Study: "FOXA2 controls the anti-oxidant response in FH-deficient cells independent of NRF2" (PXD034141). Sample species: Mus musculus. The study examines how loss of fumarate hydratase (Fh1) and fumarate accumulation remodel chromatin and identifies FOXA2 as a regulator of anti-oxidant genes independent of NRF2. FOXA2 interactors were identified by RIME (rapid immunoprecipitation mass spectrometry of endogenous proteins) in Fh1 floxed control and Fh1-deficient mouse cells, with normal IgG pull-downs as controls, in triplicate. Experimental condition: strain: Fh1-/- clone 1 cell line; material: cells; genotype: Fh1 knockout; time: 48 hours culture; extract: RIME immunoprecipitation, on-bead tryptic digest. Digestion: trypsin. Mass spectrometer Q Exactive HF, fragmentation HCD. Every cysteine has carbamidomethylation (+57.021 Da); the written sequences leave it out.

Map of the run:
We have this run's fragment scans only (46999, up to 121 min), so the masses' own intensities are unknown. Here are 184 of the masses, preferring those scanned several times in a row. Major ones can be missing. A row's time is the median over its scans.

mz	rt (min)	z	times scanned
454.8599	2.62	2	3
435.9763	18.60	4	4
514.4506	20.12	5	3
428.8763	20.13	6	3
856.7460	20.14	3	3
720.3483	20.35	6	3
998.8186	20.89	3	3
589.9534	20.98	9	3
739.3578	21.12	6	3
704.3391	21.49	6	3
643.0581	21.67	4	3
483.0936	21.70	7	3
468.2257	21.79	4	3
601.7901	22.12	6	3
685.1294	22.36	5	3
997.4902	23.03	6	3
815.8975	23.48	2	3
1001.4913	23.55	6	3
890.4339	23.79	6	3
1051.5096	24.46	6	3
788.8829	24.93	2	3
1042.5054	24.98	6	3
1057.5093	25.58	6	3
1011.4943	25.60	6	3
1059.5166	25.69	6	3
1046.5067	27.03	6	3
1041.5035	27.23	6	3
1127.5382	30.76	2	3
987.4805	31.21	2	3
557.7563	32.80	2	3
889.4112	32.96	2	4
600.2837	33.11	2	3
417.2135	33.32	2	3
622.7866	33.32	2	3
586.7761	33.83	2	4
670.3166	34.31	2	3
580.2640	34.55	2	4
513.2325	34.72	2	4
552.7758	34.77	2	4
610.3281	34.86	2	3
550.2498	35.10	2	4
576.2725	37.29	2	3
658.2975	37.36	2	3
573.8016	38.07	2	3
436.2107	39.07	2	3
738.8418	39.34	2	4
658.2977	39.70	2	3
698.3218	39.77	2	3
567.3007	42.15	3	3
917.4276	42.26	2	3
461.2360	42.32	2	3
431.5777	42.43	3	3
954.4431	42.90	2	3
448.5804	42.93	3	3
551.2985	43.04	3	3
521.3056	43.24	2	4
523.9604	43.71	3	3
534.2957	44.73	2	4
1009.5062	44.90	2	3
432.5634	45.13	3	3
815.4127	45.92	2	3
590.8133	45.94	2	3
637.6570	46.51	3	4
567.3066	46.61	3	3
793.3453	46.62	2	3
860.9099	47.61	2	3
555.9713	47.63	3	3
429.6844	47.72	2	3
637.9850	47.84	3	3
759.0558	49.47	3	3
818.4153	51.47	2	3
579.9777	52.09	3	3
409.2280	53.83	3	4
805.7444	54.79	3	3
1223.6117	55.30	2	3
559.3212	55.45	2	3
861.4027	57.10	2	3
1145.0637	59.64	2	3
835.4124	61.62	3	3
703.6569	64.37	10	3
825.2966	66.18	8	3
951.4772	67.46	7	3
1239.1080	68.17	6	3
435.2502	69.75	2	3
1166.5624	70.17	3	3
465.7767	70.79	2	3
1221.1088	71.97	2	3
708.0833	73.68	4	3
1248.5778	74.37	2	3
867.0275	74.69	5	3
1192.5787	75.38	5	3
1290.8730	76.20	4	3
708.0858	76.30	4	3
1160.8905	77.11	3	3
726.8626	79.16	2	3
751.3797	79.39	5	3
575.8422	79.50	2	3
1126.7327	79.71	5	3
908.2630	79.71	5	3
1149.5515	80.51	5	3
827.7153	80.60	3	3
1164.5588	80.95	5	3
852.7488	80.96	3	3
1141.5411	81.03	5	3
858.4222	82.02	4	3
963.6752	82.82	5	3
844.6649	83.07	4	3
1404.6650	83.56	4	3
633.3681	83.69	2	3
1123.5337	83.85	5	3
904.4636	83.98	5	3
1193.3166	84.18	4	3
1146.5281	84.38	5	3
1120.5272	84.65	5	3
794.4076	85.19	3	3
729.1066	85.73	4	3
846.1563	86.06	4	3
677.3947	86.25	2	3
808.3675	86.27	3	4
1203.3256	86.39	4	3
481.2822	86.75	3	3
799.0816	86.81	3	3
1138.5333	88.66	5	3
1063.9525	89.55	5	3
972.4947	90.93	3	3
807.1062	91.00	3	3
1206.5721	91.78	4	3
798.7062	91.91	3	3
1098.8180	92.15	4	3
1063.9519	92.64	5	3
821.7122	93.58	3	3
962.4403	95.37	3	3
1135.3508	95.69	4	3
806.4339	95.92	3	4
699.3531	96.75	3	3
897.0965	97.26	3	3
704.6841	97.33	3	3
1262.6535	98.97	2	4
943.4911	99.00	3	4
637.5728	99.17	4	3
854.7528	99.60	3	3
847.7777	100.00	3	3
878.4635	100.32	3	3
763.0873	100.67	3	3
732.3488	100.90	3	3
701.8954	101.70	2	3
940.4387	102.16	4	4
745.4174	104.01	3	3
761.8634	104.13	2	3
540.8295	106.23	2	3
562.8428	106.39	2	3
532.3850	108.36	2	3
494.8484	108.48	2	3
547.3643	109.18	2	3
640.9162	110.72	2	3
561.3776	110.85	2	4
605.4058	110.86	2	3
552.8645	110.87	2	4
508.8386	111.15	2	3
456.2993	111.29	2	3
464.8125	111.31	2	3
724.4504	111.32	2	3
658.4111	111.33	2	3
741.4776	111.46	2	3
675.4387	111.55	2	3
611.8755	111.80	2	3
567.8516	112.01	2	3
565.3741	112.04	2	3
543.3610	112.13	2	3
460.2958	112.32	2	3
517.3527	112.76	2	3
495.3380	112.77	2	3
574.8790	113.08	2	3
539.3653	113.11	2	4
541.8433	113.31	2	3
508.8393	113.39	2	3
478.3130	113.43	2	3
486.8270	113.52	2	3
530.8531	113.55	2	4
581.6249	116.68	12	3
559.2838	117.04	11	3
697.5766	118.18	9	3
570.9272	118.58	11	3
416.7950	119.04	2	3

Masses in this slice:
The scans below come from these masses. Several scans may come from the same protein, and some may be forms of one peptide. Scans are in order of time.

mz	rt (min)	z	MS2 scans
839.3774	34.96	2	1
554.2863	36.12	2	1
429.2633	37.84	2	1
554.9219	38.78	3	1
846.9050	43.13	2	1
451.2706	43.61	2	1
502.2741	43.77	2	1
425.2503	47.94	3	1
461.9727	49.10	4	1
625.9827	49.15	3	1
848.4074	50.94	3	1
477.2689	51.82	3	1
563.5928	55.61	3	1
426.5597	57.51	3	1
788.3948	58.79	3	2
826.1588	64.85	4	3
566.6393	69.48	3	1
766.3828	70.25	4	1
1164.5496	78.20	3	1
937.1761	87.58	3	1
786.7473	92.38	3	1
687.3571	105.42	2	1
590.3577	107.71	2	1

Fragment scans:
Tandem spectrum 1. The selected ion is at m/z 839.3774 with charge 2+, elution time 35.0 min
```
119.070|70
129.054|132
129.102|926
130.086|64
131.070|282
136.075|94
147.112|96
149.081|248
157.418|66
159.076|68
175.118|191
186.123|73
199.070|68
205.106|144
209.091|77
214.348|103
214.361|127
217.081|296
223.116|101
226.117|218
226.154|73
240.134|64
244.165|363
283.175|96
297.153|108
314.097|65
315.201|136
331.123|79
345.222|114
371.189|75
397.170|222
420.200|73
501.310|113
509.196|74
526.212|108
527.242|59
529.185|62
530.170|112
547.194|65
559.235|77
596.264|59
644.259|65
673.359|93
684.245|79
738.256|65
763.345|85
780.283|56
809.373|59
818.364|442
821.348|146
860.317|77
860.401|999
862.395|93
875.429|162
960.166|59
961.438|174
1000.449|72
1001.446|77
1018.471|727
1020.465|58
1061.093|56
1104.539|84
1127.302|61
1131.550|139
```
Ion assignments: 175.118 y1; 420.200 y4; 763.345 y7; 860.401 y8; 961.438 y9; 1018.471 y10; 1131.550 y11; 217.081 b2; 547.194 b5; 818.364 b8; 1000.449 y10-H2O; 1001.446 y10-NH3; 199.070 b2-H2O; 529.185 b5-H2O; 530.170 b5-NH3; 331.123 internal TDN
Candidate: TDTDNLGTPQNTGGMR
Est. probability: 99%
From: Rac GTPase-activating protein 1 (Racgap1, Q9WVM1)

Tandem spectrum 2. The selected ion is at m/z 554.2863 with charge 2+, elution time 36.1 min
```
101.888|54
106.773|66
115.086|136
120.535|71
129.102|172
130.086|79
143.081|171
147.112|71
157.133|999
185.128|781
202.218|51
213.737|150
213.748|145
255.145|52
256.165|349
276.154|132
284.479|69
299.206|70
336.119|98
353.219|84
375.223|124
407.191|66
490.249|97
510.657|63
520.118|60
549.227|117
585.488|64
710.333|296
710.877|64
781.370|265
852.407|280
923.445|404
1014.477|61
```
Ion assignments: 147.112 y1; 276.154 y2; 375.223 y3; 490.249 y4; 710.333 y6; 781.370 y7; 852.407 y8; 923.445 y9; 185.128 b2; 256.165 b3; 129.102 y1-H2O; 130.086 y1-NH3; 157.133 a2; 115.086 internal AA-CO; 143.081 internal AA; 336.119 internal GYD
Candidate: ALAAAGYDVEK
Est. probability: 99%
From: Histone H1.2 (H1-2, P15864) (or a close relative)

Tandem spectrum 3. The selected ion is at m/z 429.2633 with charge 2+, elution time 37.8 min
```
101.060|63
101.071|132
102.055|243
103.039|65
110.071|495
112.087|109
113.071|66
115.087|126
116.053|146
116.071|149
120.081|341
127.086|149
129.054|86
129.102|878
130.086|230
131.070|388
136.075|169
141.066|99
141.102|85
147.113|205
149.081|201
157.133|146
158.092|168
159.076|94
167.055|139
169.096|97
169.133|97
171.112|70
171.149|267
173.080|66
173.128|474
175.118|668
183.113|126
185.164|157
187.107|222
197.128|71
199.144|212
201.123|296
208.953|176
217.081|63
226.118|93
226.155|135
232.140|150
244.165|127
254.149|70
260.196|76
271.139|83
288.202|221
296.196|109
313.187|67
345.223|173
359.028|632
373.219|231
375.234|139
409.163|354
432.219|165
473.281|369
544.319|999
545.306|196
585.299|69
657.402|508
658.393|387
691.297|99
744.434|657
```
Ion assignments: 175.118 y1; 345.223 y3; 473.281 y4; 544.319 y5; 657.402 y6; 744.434 y7; 201.123 b2; 158.092 y1-NH3; 183.113 b2-H2O; 296.196 b3-H2O; 173.128 a2; 271.139 internal AQA; 313.187 internal IAQ; 101.071 immonium Q; 112.087 immonium R-NH3
Candidate: LSIAQAVR
Est. probability: 99%
From: Epiplakin (Eppk1, Q8R0W0)

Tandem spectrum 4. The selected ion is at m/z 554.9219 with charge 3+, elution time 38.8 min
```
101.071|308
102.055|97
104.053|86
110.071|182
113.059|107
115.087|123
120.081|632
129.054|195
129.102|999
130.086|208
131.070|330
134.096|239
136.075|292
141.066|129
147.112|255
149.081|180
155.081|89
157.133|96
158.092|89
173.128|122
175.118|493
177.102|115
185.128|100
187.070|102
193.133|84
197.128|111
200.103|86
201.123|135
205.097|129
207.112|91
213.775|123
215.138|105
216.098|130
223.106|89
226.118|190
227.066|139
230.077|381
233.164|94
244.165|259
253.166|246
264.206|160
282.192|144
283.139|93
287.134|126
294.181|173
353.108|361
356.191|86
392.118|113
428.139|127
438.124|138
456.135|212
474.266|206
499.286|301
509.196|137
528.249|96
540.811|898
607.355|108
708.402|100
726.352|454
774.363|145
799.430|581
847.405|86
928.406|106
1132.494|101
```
Ion assignments: 175.118 y1; 528.249 y4; 726.352 y6; 928.406 y8; 1132.494 y10; 201.123 b2; 158.092 y1-NH3; 173.128 a2; 101.071 immonium Q; 104.053 immonium M; 110.071 immonium H; 120.081 immonium F
Candidate: LSQAMGFSDPTTHDR
Est. probability: 90%
From: Epiplakin (Eppk1, Q8R0W0)

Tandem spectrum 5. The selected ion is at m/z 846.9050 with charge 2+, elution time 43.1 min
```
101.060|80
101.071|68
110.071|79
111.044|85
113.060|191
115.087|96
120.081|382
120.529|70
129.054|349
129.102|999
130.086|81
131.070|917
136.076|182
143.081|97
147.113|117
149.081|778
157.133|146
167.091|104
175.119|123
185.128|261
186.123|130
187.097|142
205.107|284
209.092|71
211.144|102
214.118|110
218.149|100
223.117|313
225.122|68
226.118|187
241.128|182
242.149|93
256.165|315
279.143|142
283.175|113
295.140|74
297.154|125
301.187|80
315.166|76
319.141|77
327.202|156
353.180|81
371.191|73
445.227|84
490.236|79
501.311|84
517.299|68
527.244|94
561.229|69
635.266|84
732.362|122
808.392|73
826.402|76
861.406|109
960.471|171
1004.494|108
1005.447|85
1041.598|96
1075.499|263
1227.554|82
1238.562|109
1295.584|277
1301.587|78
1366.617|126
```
Relative to scan 2, the neutral mass is about 585.24 Da heavier. The peaks in common include scan 2's b2 and b3. Moved by the same mass: scan 2's y1 to 732.362 (y5 here), y2 to 861.406 (y6 here), y3 to 960.471 (y7 here), y4 to 1075.499 (y8 here), y6 to 1295.584 (y10 here).
Ion assignments: 175.119 y1; 490.236 y4; 732.362 y5; 861.406 y6; 960.471 y7; 1075.499 y8; 1238.562 y9; 1295.584 y10; 1366.617 y11; 185.128 b2; 256.165 b3; 327.202 b4; 157.133 a2; 214.118 internal AAA; 136.076 immonium Y
Candidate: ALAAAGYDVEK[+114.0317]NNSR
Est. probability: 90%
From: Histone H1.2 (H1-2, P15864) (or a close relative)

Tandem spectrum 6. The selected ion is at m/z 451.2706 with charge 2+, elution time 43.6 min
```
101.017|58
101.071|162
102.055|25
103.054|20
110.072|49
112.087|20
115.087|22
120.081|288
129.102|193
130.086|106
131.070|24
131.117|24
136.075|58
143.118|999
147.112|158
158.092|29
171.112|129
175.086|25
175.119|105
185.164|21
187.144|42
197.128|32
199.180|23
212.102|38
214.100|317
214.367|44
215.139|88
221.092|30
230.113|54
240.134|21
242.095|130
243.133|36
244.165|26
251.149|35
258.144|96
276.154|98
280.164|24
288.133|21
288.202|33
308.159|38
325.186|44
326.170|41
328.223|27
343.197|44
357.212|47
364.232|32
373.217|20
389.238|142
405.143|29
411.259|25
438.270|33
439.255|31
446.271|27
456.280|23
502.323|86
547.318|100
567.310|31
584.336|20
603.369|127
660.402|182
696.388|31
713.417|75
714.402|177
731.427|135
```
Ion assignments: 147.112 y1; 276.154 y2; 389.238 y3; 502.323 y4; 603.369 y5; 731.427 y6; 171.112 b2; 129.102 y1-H2O; 130.086 y1-NH3; 258.144 y2-H2O; 713.417 y6-H2O; 714.402 y6-NH3; 357.212 y6-H2O++; 143.118 a2; 187.144 internal TL-CO; 197.128 internal TL-H2O; 212.102 internal QT-H2O; 215.139 internal TL; 230.113 internal QT; 243.133 internal LE; 325.186 internal IQT-H2O; 328.223 internal TLL; 343.197 internal IQT; 456.280 internal IQTL; 101.071 immonium Q; 102.055 immonium E
Candidate: GIQTLLEK
Est. probability: 99%
From: Pumilio homolog 3 (Pum3, Q8BKS9)

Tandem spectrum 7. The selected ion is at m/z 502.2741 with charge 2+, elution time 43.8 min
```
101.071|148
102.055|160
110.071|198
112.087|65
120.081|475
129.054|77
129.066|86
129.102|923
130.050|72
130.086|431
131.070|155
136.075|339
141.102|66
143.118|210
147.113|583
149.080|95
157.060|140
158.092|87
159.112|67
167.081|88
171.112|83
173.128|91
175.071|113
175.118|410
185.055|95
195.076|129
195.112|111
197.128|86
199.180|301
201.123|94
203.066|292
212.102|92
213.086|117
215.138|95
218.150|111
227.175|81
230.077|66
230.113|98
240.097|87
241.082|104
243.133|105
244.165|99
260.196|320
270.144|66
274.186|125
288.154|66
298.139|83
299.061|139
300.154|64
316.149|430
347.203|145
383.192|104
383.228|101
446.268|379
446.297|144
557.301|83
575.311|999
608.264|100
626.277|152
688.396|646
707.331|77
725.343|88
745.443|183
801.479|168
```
Ion assignments: 175.118 y1; 347.203 y3; 446.268 y4; 575.311 y5; 688.396 y6; 801.479 y7; 203.066 b2; 316.149 b3; 158.092 y1-NH3; 557.301 y5-H2O; 185.055 b2-H2O; 298.139 b3-H2O; 175.071 a2; 288.154 a3; 300.154 internal EVA; 102.055 immonium E; 112.087 immonium R-NH3
Candidate: SDLIEVATR
Est. probability: 99%
From: Tyrosine-protein kinase BAZ1B (Baz1b, Q9Z277)

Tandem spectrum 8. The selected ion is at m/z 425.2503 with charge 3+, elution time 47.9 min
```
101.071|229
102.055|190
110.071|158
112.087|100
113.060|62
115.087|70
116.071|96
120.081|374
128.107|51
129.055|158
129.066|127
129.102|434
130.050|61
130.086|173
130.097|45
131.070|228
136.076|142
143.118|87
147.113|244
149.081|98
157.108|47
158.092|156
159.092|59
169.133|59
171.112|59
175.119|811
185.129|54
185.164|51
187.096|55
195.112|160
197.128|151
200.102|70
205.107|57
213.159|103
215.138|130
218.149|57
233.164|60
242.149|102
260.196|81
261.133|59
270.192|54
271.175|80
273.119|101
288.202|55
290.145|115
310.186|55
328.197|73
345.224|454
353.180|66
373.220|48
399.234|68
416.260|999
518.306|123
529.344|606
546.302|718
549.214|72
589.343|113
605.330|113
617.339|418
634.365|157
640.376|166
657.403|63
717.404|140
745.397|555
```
Ion assignments: 175.119 y1; 288.202 y2; 416.260 y3; 529.344 y4; 200.102 b2; 745.397 b6; 157.108 y1-H2O; 158.092 y1-NH3; 270.192 y2-H2O; 271.175 y2-NH3; 399.234 y3-NH3; 101.071 a1; 717.404 a6; 546.302 internal IFER; 102.055 immonium E; 112.087 immonium R-NH3; 120.081 immonium F
Candidate: QAIFERLQLR
Est. probability: 90%
Alternative assignments: QAIFRELQLR [10%]
The peaks leave doubt about the order of one residue pair.
From: Predicted gene 45861 (Gm45861, A0A1B0GRY3)

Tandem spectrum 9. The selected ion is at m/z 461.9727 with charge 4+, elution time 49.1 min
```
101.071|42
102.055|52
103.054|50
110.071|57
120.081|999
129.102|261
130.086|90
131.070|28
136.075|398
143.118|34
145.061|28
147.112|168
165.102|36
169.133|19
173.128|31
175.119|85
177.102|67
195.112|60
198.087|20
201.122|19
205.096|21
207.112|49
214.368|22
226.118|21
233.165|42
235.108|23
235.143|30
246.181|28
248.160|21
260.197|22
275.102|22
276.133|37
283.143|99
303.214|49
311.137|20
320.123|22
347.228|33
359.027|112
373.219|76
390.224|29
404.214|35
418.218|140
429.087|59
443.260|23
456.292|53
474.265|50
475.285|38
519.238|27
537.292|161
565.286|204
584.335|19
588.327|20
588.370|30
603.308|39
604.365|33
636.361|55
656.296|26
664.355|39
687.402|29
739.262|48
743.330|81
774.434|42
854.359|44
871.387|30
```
Ion assignments: 147.112 y1; 404.214 y4; 519.238 y5; 656.296 y6; 743.330 y7; 871.387 y8; 418.218 b4; 565.286 b5; 664.355 b6; 129.102 y1-H2O; 130.086 y1-NH3; 854.359 y8-NH3; 390.224 a4; 537.292 a5; 636.361 a6; 177.102 internal GF-CO; 205.096 internal GF; 276.133 internal FQ; 283.143 internal YF-CO; 311.137 internal YF; 101.071 immonium Q; 110.071 immonium H; 120.081 immonium F; 136.075 immonium Y
Candidate: RGFGFVYFQSHDAADK
Est. probability: 99%
From: Heterogeneous nuclear ribonucleoprotein A0 (Hnrnpa0, Q9CX86)

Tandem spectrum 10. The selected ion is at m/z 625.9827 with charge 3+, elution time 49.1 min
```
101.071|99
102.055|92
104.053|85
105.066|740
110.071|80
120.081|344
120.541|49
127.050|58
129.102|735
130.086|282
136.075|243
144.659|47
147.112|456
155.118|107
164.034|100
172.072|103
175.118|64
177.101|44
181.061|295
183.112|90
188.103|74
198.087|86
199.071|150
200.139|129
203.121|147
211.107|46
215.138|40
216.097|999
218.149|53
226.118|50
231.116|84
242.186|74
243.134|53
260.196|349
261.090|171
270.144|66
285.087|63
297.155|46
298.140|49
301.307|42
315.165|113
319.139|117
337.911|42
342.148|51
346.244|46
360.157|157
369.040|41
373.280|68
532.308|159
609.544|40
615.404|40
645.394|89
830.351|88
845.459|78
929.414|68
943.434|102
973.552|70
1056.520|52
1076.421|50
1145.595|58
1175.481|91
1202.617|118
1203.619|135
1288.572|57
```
Ion assignments: 147.112 y1; 260.196 y2; 373.280 y3; 615.404 y5; 845.459 y7; 973.552 y8; 1145.595 y10; 1202.617 y11; 216.097 b2; 315.165 b3; 129.102 y1-H2O; 130.086 y1-NH3; 242.186 y2-H2O; 198.087 b2-H2O; 199.071 b2-NH3; 297.155 b3-H2O; 298.140 b3-NH3; 188.103 a2; 342.148 internal VME-H2O; 360.157 internal VME; 101.071 immonium Q; 102.055 immonium E; 104.053 immonium M; 1203.619 y11 iso1
Candidate: SQVMEVGGDKDDEIILK
Est. probability: 99%
From: MKI67 FHA domain-interacting nucleolar phosphoprotein (Nifk, Q91VE6)

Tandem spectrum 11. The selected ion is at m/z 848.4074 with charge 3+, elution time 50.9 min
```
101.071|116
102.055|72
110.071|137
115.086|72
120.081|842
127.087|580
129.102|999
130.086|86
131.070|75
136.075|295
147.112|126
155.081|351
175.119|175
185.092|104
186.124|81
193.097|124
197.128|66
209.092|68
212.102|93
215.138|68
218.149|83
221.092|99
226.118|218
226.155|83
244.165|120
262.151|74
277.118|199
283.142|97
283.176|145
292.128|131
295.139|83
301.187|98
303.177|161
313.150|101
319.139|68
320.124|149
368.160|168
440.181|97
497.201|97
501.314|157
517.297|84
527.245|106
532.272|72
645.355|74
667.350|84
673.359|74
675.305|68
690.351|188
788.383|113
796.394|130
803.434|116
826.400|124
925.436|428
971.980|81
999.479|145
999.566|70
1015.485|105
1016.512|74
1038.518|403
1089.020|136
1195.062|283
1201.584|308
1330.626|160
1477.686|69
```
Ion assignments: 175.119 y1; 690.351 y8; 803.434 y9; 999.566 y11; 971.980 y19++; 1015.485 y20++; 1089.020 y21++; 1195.062 y23++; 155.081 b2; 127.087 a2; 102.055 immonium E; 120.081 immonium F
Candidate: GPPDFSSDEEREPTPVLGSGASVGR
Est. probability: 90%
From: Lamina-associated polypeptide 2, isoforms beta/delta/epsilon/gamma (Tmpo, Q61029)
Likely co-fragmented peptide: GYFEYIEENKYSR (2+), giving 221.092 b2; 262.151 y2; 368.160 b3; 497.201 b4; 667.350 y5; 796.394 y6; 925.436 y7; 1038.518 y8; 1201.584 y9; 1330.626 y10; 1477.686 y11

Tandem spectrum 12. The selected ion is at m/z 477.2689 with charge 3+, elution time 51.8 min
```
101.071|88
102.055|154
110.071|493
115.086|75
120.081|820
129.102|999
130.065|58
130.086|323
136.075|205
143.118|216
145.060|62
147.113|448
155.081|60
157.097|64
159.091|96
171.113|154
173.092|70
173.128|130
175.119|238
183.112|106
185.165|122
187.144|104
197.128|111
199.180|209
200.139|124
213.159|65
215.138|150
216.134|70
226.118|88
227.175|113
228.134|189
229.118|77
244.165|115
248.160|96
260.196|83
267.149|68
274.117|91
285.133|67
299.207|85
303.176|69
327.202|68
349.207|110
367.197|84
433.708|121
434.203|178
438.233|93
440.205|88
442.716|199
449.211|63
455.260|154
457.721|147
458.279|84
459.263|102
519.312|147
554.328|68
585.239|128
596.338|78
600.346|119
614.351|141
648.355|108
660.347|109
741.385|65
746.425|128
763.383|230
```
Ion assignments: 147.113 y1; 248.160 y2; 349.207 y3; 519.312 y5; 648.355 y6; 763.383 y7; 228.134 b2; 327.202 b3; 455.260 b5; 554.328 b6; 129.102 y1-H2O; 130.086 y1-NH3; 367.197 b4-NH3; 438.233 b5-NH3; 101.071 a1; 200.139 a2; 299.207 a3; 102.055 immonium E
Candidate: QVVGAVIDEGLTTK
Est. probability: 99%
From: Uncharacterized protein C11orf98 homolog (Q9D937)

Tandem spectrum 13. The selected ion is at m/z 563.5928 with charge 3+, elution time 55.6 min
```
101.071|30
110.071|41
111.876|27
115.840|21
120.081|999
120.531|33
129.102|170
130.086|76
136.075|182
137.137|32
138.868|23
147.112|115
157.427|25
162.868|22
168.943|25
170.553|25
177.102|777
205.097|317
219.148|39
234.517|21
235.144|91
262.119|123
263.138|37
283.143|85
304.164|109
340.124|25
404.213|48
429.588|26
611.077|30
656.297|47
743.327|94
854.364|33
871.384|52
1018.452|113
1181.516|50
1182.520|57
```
Against scan 9, the neutral mass is about 156.11 Da lighter. Shared peaks include scan 9's y1, y4, y6, y7 and y8. Moved by the same mass: that scan's b4 to 262.119 (b3 here).
Ion assignments: 147.112 y1; 404.213 y4; 656.297 y6; 743.327 y7; 871.384 y8; 1018.452 y9; 1181.516 y10; 205.097 b2; 262.119 b3; 129.102 y1-H2O; 130.086 y1-NH3; 854.364 y8-NH3; 177.102 a2; 235.144 internal VY-CO; 263.138 internal VY; 304.164 internal GFV; 340.124 internal SHD; 101.071 immonium Q; 110.071 immonium H; 120.081 immonium F; 136.075 immonium Y; 1182.520 y10 iso1
Candidate: GFGFVYFQSHDAADK
Est. probability: 99%
From: Heterogeneous nuclear ribonucleoprotein A0 (Hnrnpa0, Q9CX86)

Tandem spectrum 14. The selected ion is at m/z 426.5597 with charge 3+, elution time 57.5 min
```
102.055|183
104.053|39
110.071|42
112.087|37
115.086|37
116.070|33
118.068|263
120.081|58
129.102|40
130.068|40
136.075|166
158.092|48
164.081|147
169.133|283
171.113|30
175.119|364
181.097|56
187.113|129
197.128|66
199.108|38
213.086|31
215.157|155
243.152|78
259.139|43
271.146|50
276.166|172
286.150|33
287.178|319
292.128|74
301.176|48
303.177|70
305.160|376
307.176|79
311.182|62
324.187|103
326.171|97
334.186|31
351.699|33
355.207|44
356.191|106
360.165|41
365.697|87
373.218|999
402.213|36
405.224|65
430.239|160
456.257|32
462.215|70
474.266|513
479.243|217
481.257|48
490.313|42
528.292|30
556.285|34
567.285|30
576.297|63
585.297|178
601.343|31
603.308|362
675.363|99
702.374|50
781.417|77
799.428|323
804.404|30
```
Ion assignments: 175.119 y1; 373.218 y3; 187.113 y3++; 474.266 y4; 462.215 b5; 804.404 b9; 158.092 y1-NH3; 355.207 y3-H2O; 356.191 y3-NH3; 456.257 y4-H2O; 799.428 y8-NH3; 112.087 immonium R-NH3
Candidate: TTTGTATVATTPR
Est. probability: 15%
Alternative assignments: TTTGTATVATPTR [15%]
The peaks leave doubt about the order of one residue pair.
From: Nuclear mitotic apparatus protein 1 (Numa1, E9Q7G0), if the peptide is right

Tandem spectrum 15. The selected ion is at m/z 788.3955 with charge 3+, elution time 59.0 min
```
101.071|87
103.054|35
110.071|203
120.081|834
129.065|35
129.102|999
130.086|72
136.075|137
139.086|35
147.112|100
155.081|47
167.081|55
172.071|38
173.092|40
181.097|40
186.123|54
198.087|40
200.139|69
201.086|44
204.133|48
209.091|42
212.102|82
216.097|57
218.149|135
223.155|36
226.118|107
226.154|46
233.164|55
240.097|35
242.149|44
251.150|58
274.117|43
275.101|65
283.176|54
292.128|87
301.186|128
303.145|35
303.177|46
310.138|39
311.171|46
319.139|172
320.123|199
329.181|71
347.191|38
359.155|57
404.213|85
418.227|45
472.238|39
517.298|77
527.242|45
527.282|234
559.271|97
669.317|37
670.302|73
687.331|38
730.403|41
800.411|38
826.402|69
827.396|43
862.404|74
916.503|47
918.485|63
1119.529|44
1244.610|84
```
Ion assignments: 147.112 y1; 404.213 y3; 687.331 y6; 800.411 y7; 527.282 b5; 129.102 y1-H2O; 130.086 y1-NH3; 669.317 y6-H2O; 670.302 y6-NH3; 101.071 immonium Q; 110.071 immonium H
Candidate: IAVDQEGKDQARGGHIGPEEQK isolated at M+1
Est. probability: 60%
From: Ras and Rab interactor 1 (Rin1, Q921Q7), if the peptide is right

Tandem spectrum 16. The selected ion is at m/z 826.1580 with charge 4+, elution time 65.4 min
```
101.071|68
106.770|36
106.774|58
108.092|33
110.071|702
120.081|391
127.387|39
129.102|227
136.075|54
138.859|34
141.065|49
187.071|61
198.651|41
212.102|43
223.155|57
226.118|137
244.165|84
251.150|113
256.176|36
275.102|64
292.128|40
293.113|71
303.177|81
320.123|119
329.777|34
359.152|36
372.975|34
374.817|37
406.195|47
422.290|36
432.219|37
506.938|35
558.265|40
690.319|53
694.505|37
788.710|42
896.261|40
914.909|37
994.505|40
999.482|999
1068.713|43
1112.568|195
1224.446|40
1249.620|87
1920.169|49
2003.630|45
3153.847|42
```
Ion assignments: none
Candidate: unidentified

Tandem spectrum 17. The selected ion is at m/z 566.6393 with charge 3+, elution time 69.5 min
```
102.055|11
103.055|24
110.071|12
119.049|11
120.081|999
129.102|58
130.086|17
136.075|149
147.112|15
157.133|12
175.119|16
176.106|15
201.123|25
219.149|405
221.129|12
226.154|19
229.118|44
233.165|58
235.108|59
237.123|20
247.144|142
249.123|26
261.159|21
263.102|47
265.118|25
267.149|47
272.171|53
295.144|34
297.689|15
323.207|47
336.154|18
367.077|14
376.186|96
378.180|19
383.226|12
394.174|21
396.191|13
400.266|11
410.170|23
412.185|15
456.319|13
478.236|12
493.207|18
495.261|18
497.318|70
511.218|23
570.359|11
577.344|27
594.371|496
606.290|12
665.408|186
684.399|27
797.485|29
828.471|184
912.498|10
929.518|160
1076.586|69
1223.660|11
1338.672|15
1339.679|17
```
Ion assignments: 175.119 y1; 272.171 y2; 400.266 y3; 497.318 y4; 594.371 y5; 297.689 y5++; 665.408 y6; 828.471 y7; 929.518 y8; 1076.586 y9; 1223.660 y10; 1338.672 y11; 247.144 b2; 577.344 y5-NH3; 912.498 y8-NH3; 219.149 a2; 201.123 internal LD-CO; 221.129 internal FT-CO; 226.154 internal PK; 229.118 internal LD; 233.165 internal FL-CO; 235.108 internal YA; 237.123 internal TY-CO; 249.123 internal FT; 261.159 internal FL; 263.102 internal DF; 265.118 internal TY; 267.149 internal FF-CO; 295.144 internal FF; 323.207 internal PPK; 336.154 internal TYA; 376.186 internal FLD; 378.180 internal FFT-H2O; 394.174 internal FTY-H2O; 396.191 internal FFT; 410.170 internal DFF; 412.185 internal FTY; 511.218 internal DFFT; 120.081 immonium F; 136.075 immonium Y; 1339.679 y11 iso1
Candidate: VFLDFFTYAPPKPR
Est. probability: 99%
From: Pumilio homolog 3 (Pum3, Q8BKS9)

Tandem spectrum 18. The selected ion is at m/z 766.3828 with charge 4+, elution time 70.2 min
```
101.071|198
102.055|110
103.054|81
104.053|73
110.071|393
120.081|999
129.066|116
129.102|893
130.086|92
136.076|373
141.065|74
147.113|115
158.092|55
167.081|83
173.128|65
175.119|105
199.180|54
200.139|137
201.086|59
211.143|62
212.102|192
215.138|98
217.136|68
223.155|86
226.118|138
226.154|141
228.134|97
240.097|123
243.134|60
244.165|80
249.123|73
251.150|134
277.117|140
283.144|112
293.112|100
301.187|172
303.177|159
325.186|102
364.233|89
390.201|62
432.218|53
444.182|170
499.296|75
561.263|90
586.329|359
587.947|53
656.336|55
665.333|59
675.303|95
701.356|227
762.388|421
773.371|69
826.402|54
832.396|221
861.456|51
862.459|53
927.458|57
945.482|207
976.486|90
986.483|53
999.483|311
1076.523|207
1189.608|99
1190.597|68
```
Ion assignments: 175.119 y1; 499.296 y4; 586.329 y5; 701.356 y6; 832.396 y7; 945.482 y8; 1076.523 y9; 1189.608 y10; 444.182 b4; 773.371 b14++; 826.402 b22+++; 158.092 y1-NH3; 927.458 y8-H2O; 325.186 internal PLN; 101.071 immonium Q; 102.055 immonium E; 104.053 immonium M; 110.071 immonium H
Candidate: N[+0.9840]GRDPGEVRPDITHQSLLMLMDSPLNR
Est. probability: 85%
From: Ribosomal RNA small subunit methyltransferase NEP1 (Emg1, O35130)

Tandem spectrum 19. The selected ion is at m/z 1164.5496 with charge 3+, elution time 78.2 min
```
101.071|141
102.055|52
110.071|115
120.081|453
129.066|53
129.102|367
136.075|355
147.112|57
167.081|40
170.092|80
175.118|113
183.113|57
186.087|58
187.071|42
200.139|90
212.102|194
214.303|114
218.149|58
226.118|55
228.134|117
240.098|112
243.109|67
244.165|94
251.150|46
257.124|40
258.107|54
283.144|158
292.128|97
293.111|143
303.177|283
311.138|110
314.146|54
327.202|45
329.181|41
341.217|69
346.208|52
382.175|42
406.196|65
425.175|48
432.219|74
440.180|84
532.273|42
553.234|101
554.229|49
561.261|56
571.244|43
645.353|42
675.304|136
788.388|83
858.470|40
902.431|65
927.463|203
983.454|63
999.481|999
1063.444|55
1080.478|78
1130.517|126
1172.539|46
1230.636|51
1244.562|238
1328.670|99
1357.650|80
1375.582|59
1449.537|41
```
Ion assignments: 147.112 y1; 218.149 y2; 186.087 b2; 257.124 b3; 1244.562 b15; 129.102 y1-H2O; 200.139 y2-H2O; 329.181 y3-H2O; 1172.539 y24-NH3++; 240.098 b3-NH3; 311.138 b4-NH3; 382.175 b5-NH3; 101.071 a1; 102.055 immonium E
Candidate: QGAAASGASASRGGDAAWSEAEPGSRSAAVSASSPEAK isolated at M+2
Est. probability: 60%
From: DNA mismatch repair protein Msh6 (Msh6, P54276), if the peptide is right

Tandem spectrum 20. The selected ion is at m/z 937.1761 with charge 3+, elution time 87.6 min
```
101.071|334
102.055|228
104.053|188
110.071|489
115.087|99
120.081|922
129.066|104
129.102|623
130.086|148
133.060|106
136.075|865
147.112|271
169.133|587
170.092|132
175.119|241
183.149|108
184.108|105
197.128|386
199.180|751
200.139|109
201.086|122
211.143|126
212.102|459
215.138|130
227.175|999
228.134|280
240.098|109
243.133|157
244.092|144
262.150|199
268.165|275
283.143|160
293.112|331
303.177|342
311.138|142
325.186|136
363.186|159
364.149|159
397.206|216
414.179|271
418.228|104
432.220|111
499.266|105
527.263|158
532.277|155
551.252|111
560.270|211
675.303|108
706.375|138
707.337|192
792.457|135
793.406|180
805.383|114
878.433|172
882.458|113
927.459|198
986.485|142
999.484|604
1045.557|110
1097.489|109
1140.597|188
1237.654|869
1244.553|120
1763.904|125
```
Ion assignments: 147.112 y1; 363.186 y3; 706.375 y6; 793.406 y7; 397.206 y7++; 1140.597 y10; 1237.654 y11; 1763.904 y16; 882.458 y16++; 227.175 b2; 129.102 y1-H2O; 130.086 y1-NH3; 199.180 a2; 169.133 internal PV-CO; 183.149 internal LP-CO; 197.128 internal PV; 201.086 internal AE; 211.143 internal LP; 268.165 internal PVA; 283.143 internal YF-CO; 293.112 internal EY; 311.138 internal YF; 364.149 internal AEY; 414.179 internal PGMQ; 527.263 internal PGMQL; 560.270 internal PVAEY; 707.337 internal PVAEYF; 101.071 immonium Q; 102.055 immonium E; 104.053 immonium M; 110.071 immonium H; 120.081 immonium F; 136.075 immonium Y
Candidate: LLLPVAEYFPGMQLPPHLSPFVSEK
Est. probability: 90%
From: Pescadillo homolog (Pes1, Q9EQ61)

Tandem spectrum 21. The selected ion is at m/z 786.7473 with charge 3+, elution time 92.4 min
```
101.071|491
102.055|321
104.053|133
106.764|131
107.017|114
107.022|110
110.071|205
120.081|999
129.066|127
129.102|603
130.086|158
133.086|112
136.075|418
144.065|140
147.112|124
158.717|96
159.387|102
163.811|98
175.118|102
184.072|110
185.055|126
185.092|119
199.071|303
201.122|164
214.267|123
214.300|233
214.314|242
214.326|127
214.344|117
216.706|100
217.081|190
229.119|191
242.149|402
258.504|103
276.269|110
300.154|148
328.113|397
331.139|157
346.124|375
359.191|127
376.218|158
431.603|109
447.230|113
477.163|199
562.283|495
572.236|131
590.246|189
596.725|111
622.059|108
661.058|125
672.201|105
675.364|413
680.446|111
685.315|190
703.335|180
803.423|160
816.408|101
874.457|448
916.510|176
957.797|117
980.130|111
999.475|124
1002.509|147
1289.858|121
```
Ion assignments: 147.112 y1; 376.218 y3; 562.283 y5; 675.364 y6; 803.423 y7; 874.457 y8; 1002.509 y9; 217.081 b2; 346.124 b3; 477.163 b4; 590.246 b5; 703.335 b6; 816.408 b7; 129.102 y1-H2O; 130.086 y1-NH3; 359.191 y3-NH3; 199.071 b2-H2O; 328.113 b3-H2O; 572.236 b5-H2O; 685.315 b6-H2O; 300.154 internal VEA; 101.071 immonium Q; 102.055 immonium E; 104.053 immonium M
Candidate: DTEMLLLQVEALQAQLGEQTK
Est. probability: 99%
From: Coiled-coil domain-containing protein 77 (Ccdc77, Q9CZH8)

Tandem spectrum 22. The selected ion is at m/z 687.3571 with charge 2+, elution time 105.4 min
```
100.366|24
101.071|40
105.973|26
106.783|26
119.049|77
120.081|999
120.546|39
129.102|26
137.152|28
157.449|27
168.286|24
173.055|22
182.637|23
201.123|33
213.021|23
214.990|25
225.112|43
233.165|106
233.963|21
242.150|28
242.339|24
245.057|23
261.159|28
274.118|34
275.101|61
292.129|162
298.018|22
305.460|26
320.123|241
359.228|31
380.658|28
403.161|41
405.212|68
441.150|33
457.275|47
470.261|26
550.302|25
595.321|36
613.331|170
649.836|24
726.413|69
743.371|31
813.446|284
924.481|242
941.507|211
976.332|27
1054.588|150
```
Ion assignments: 261.159 y2; 941.507 y8; 1054.588 y9; 173.055 b2; 320.123 b3; 743.371 b7; 129.102 y1-H2O; 613.331 y5-H2O; 924.481 y8-NH3; 649.836 y11-H2O++; 292.129 a3; 101.071 immonium Q; 120.081 immonium F
Candidate: GDFLNVPLEQNK
Est. probability: 35%
From: Centriole and centriolar satellite protein OFD1 (Ofd1, Q80Z25), if the peptide is right

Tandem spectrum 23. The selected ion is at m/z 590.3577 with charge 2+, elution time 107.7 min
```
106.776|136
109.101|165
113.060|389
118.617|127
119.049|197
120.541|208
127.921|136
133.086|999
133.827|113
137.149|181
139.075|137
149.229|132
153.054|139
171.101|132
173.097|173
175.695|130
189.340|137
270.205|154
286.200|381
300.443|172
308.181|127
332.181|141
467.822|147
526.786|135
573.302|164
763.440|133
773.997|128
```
Ion assignments: none
Candidate: no confident match

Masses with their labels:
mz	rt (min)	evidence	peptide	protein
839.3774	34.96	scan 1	TDTDNLGTPQNTGGMR	Racgap1
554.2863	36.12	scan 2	ALAAAGYDVEK	H1-2 (or a close relative)
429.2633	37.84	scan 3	LSIAQAVR	Eppk1
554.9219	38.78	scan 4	LSQAMGFSDPTTHDR	Eppk1
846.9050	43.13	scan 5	ALAAAGYDVEK[+114.0317]NNSR	H1-2 (or a close relative)
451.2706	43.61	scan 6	GIQTLLEK	Pum3
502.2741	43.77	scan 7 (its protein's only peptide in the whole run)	SDLIEVATR	Baz1b (rests on one peptide)
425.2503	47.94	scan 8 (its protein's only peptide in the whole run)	QAIFERLQLR	Predicted gene 45861 (A0A1B0GRY3) (rests on one peptide)
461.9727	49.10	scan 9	RGFGFVYFQSHDAADK	Hnrnpa0
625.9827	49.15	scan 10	SQVMEVGGDKDDEIILK	Nifk
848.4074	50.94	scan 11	GPPDFSSDEEREPTPVLGSGASVGR	Tmpo
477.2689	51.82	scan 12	QVVGAVIDEGLTTK	Uncharacterized protein C11orf98 homolog (Q9D937)
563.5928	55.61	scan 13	GFGFVYFQSHDAADK	Hnrnpa0
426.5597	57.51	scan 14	TTTGTATVATTPR (only a guess)	Numa1, if the peptide is right
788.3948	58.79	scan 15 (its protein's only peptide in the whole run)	IAVDQEGKDQARGGHIGPEEQK isolated at M+1 (uncertain)	Rin1, if the peptide is right (rests on one peptide)
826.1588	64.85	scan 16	not assigned	-
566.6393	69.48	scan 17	VFLDFFTYAPPKPR	Pum3
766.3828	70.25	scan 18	N[+0.9840]GRDPGEVRPDITHQSLLMLMDSPLNR	Emg1
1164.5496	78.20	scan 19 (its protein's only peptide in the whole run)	QGAAASGASASRGGDAAWSEAEPGSRSAAVSASSPEAK isolated at M+2 (uncertain)	Msh6, if the peptide is right (rests on one peptide)
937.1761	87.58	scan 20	LLLPVAEYFPGMQLPPHLSPFVSEK	Pes1
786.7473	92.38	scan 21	DTEMLLLQVEALQAQLGEQTK	Ccdc77
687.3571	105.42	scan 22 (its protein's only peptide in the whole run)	GDFLNVPLEQNK (only a guess)	Ofd1, if the peptide is right (rests on one peptide)
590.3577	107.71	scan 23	not assigned	-

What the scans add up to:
- Scans 2 and 5: 2 peptides of Histone H1.2 (H1-2, P15864). These scans cover residues 65-79 of its 212 residues. Each could also come from a close relative.
- Scans 3 and 4: 2 peptides of Epiplakin (Eppk1, Q8R0W0). These scans cover residues 439-453 and 1268-1275 of its 6548 residues.
- Scans 6 and 17: 2 peptides of Pumilio homolog 3 (Pum3, Q8BKS9). These scans cover residues 330-343 and 637-644 of its 647 residues.
- Scans 9 and 13: 2 peptides of Heterogeneous nuclear ribonucleoprotein A0 (Hnrnpa0, Q9CX86). These scans cover residues 139-154 of its 305 residues.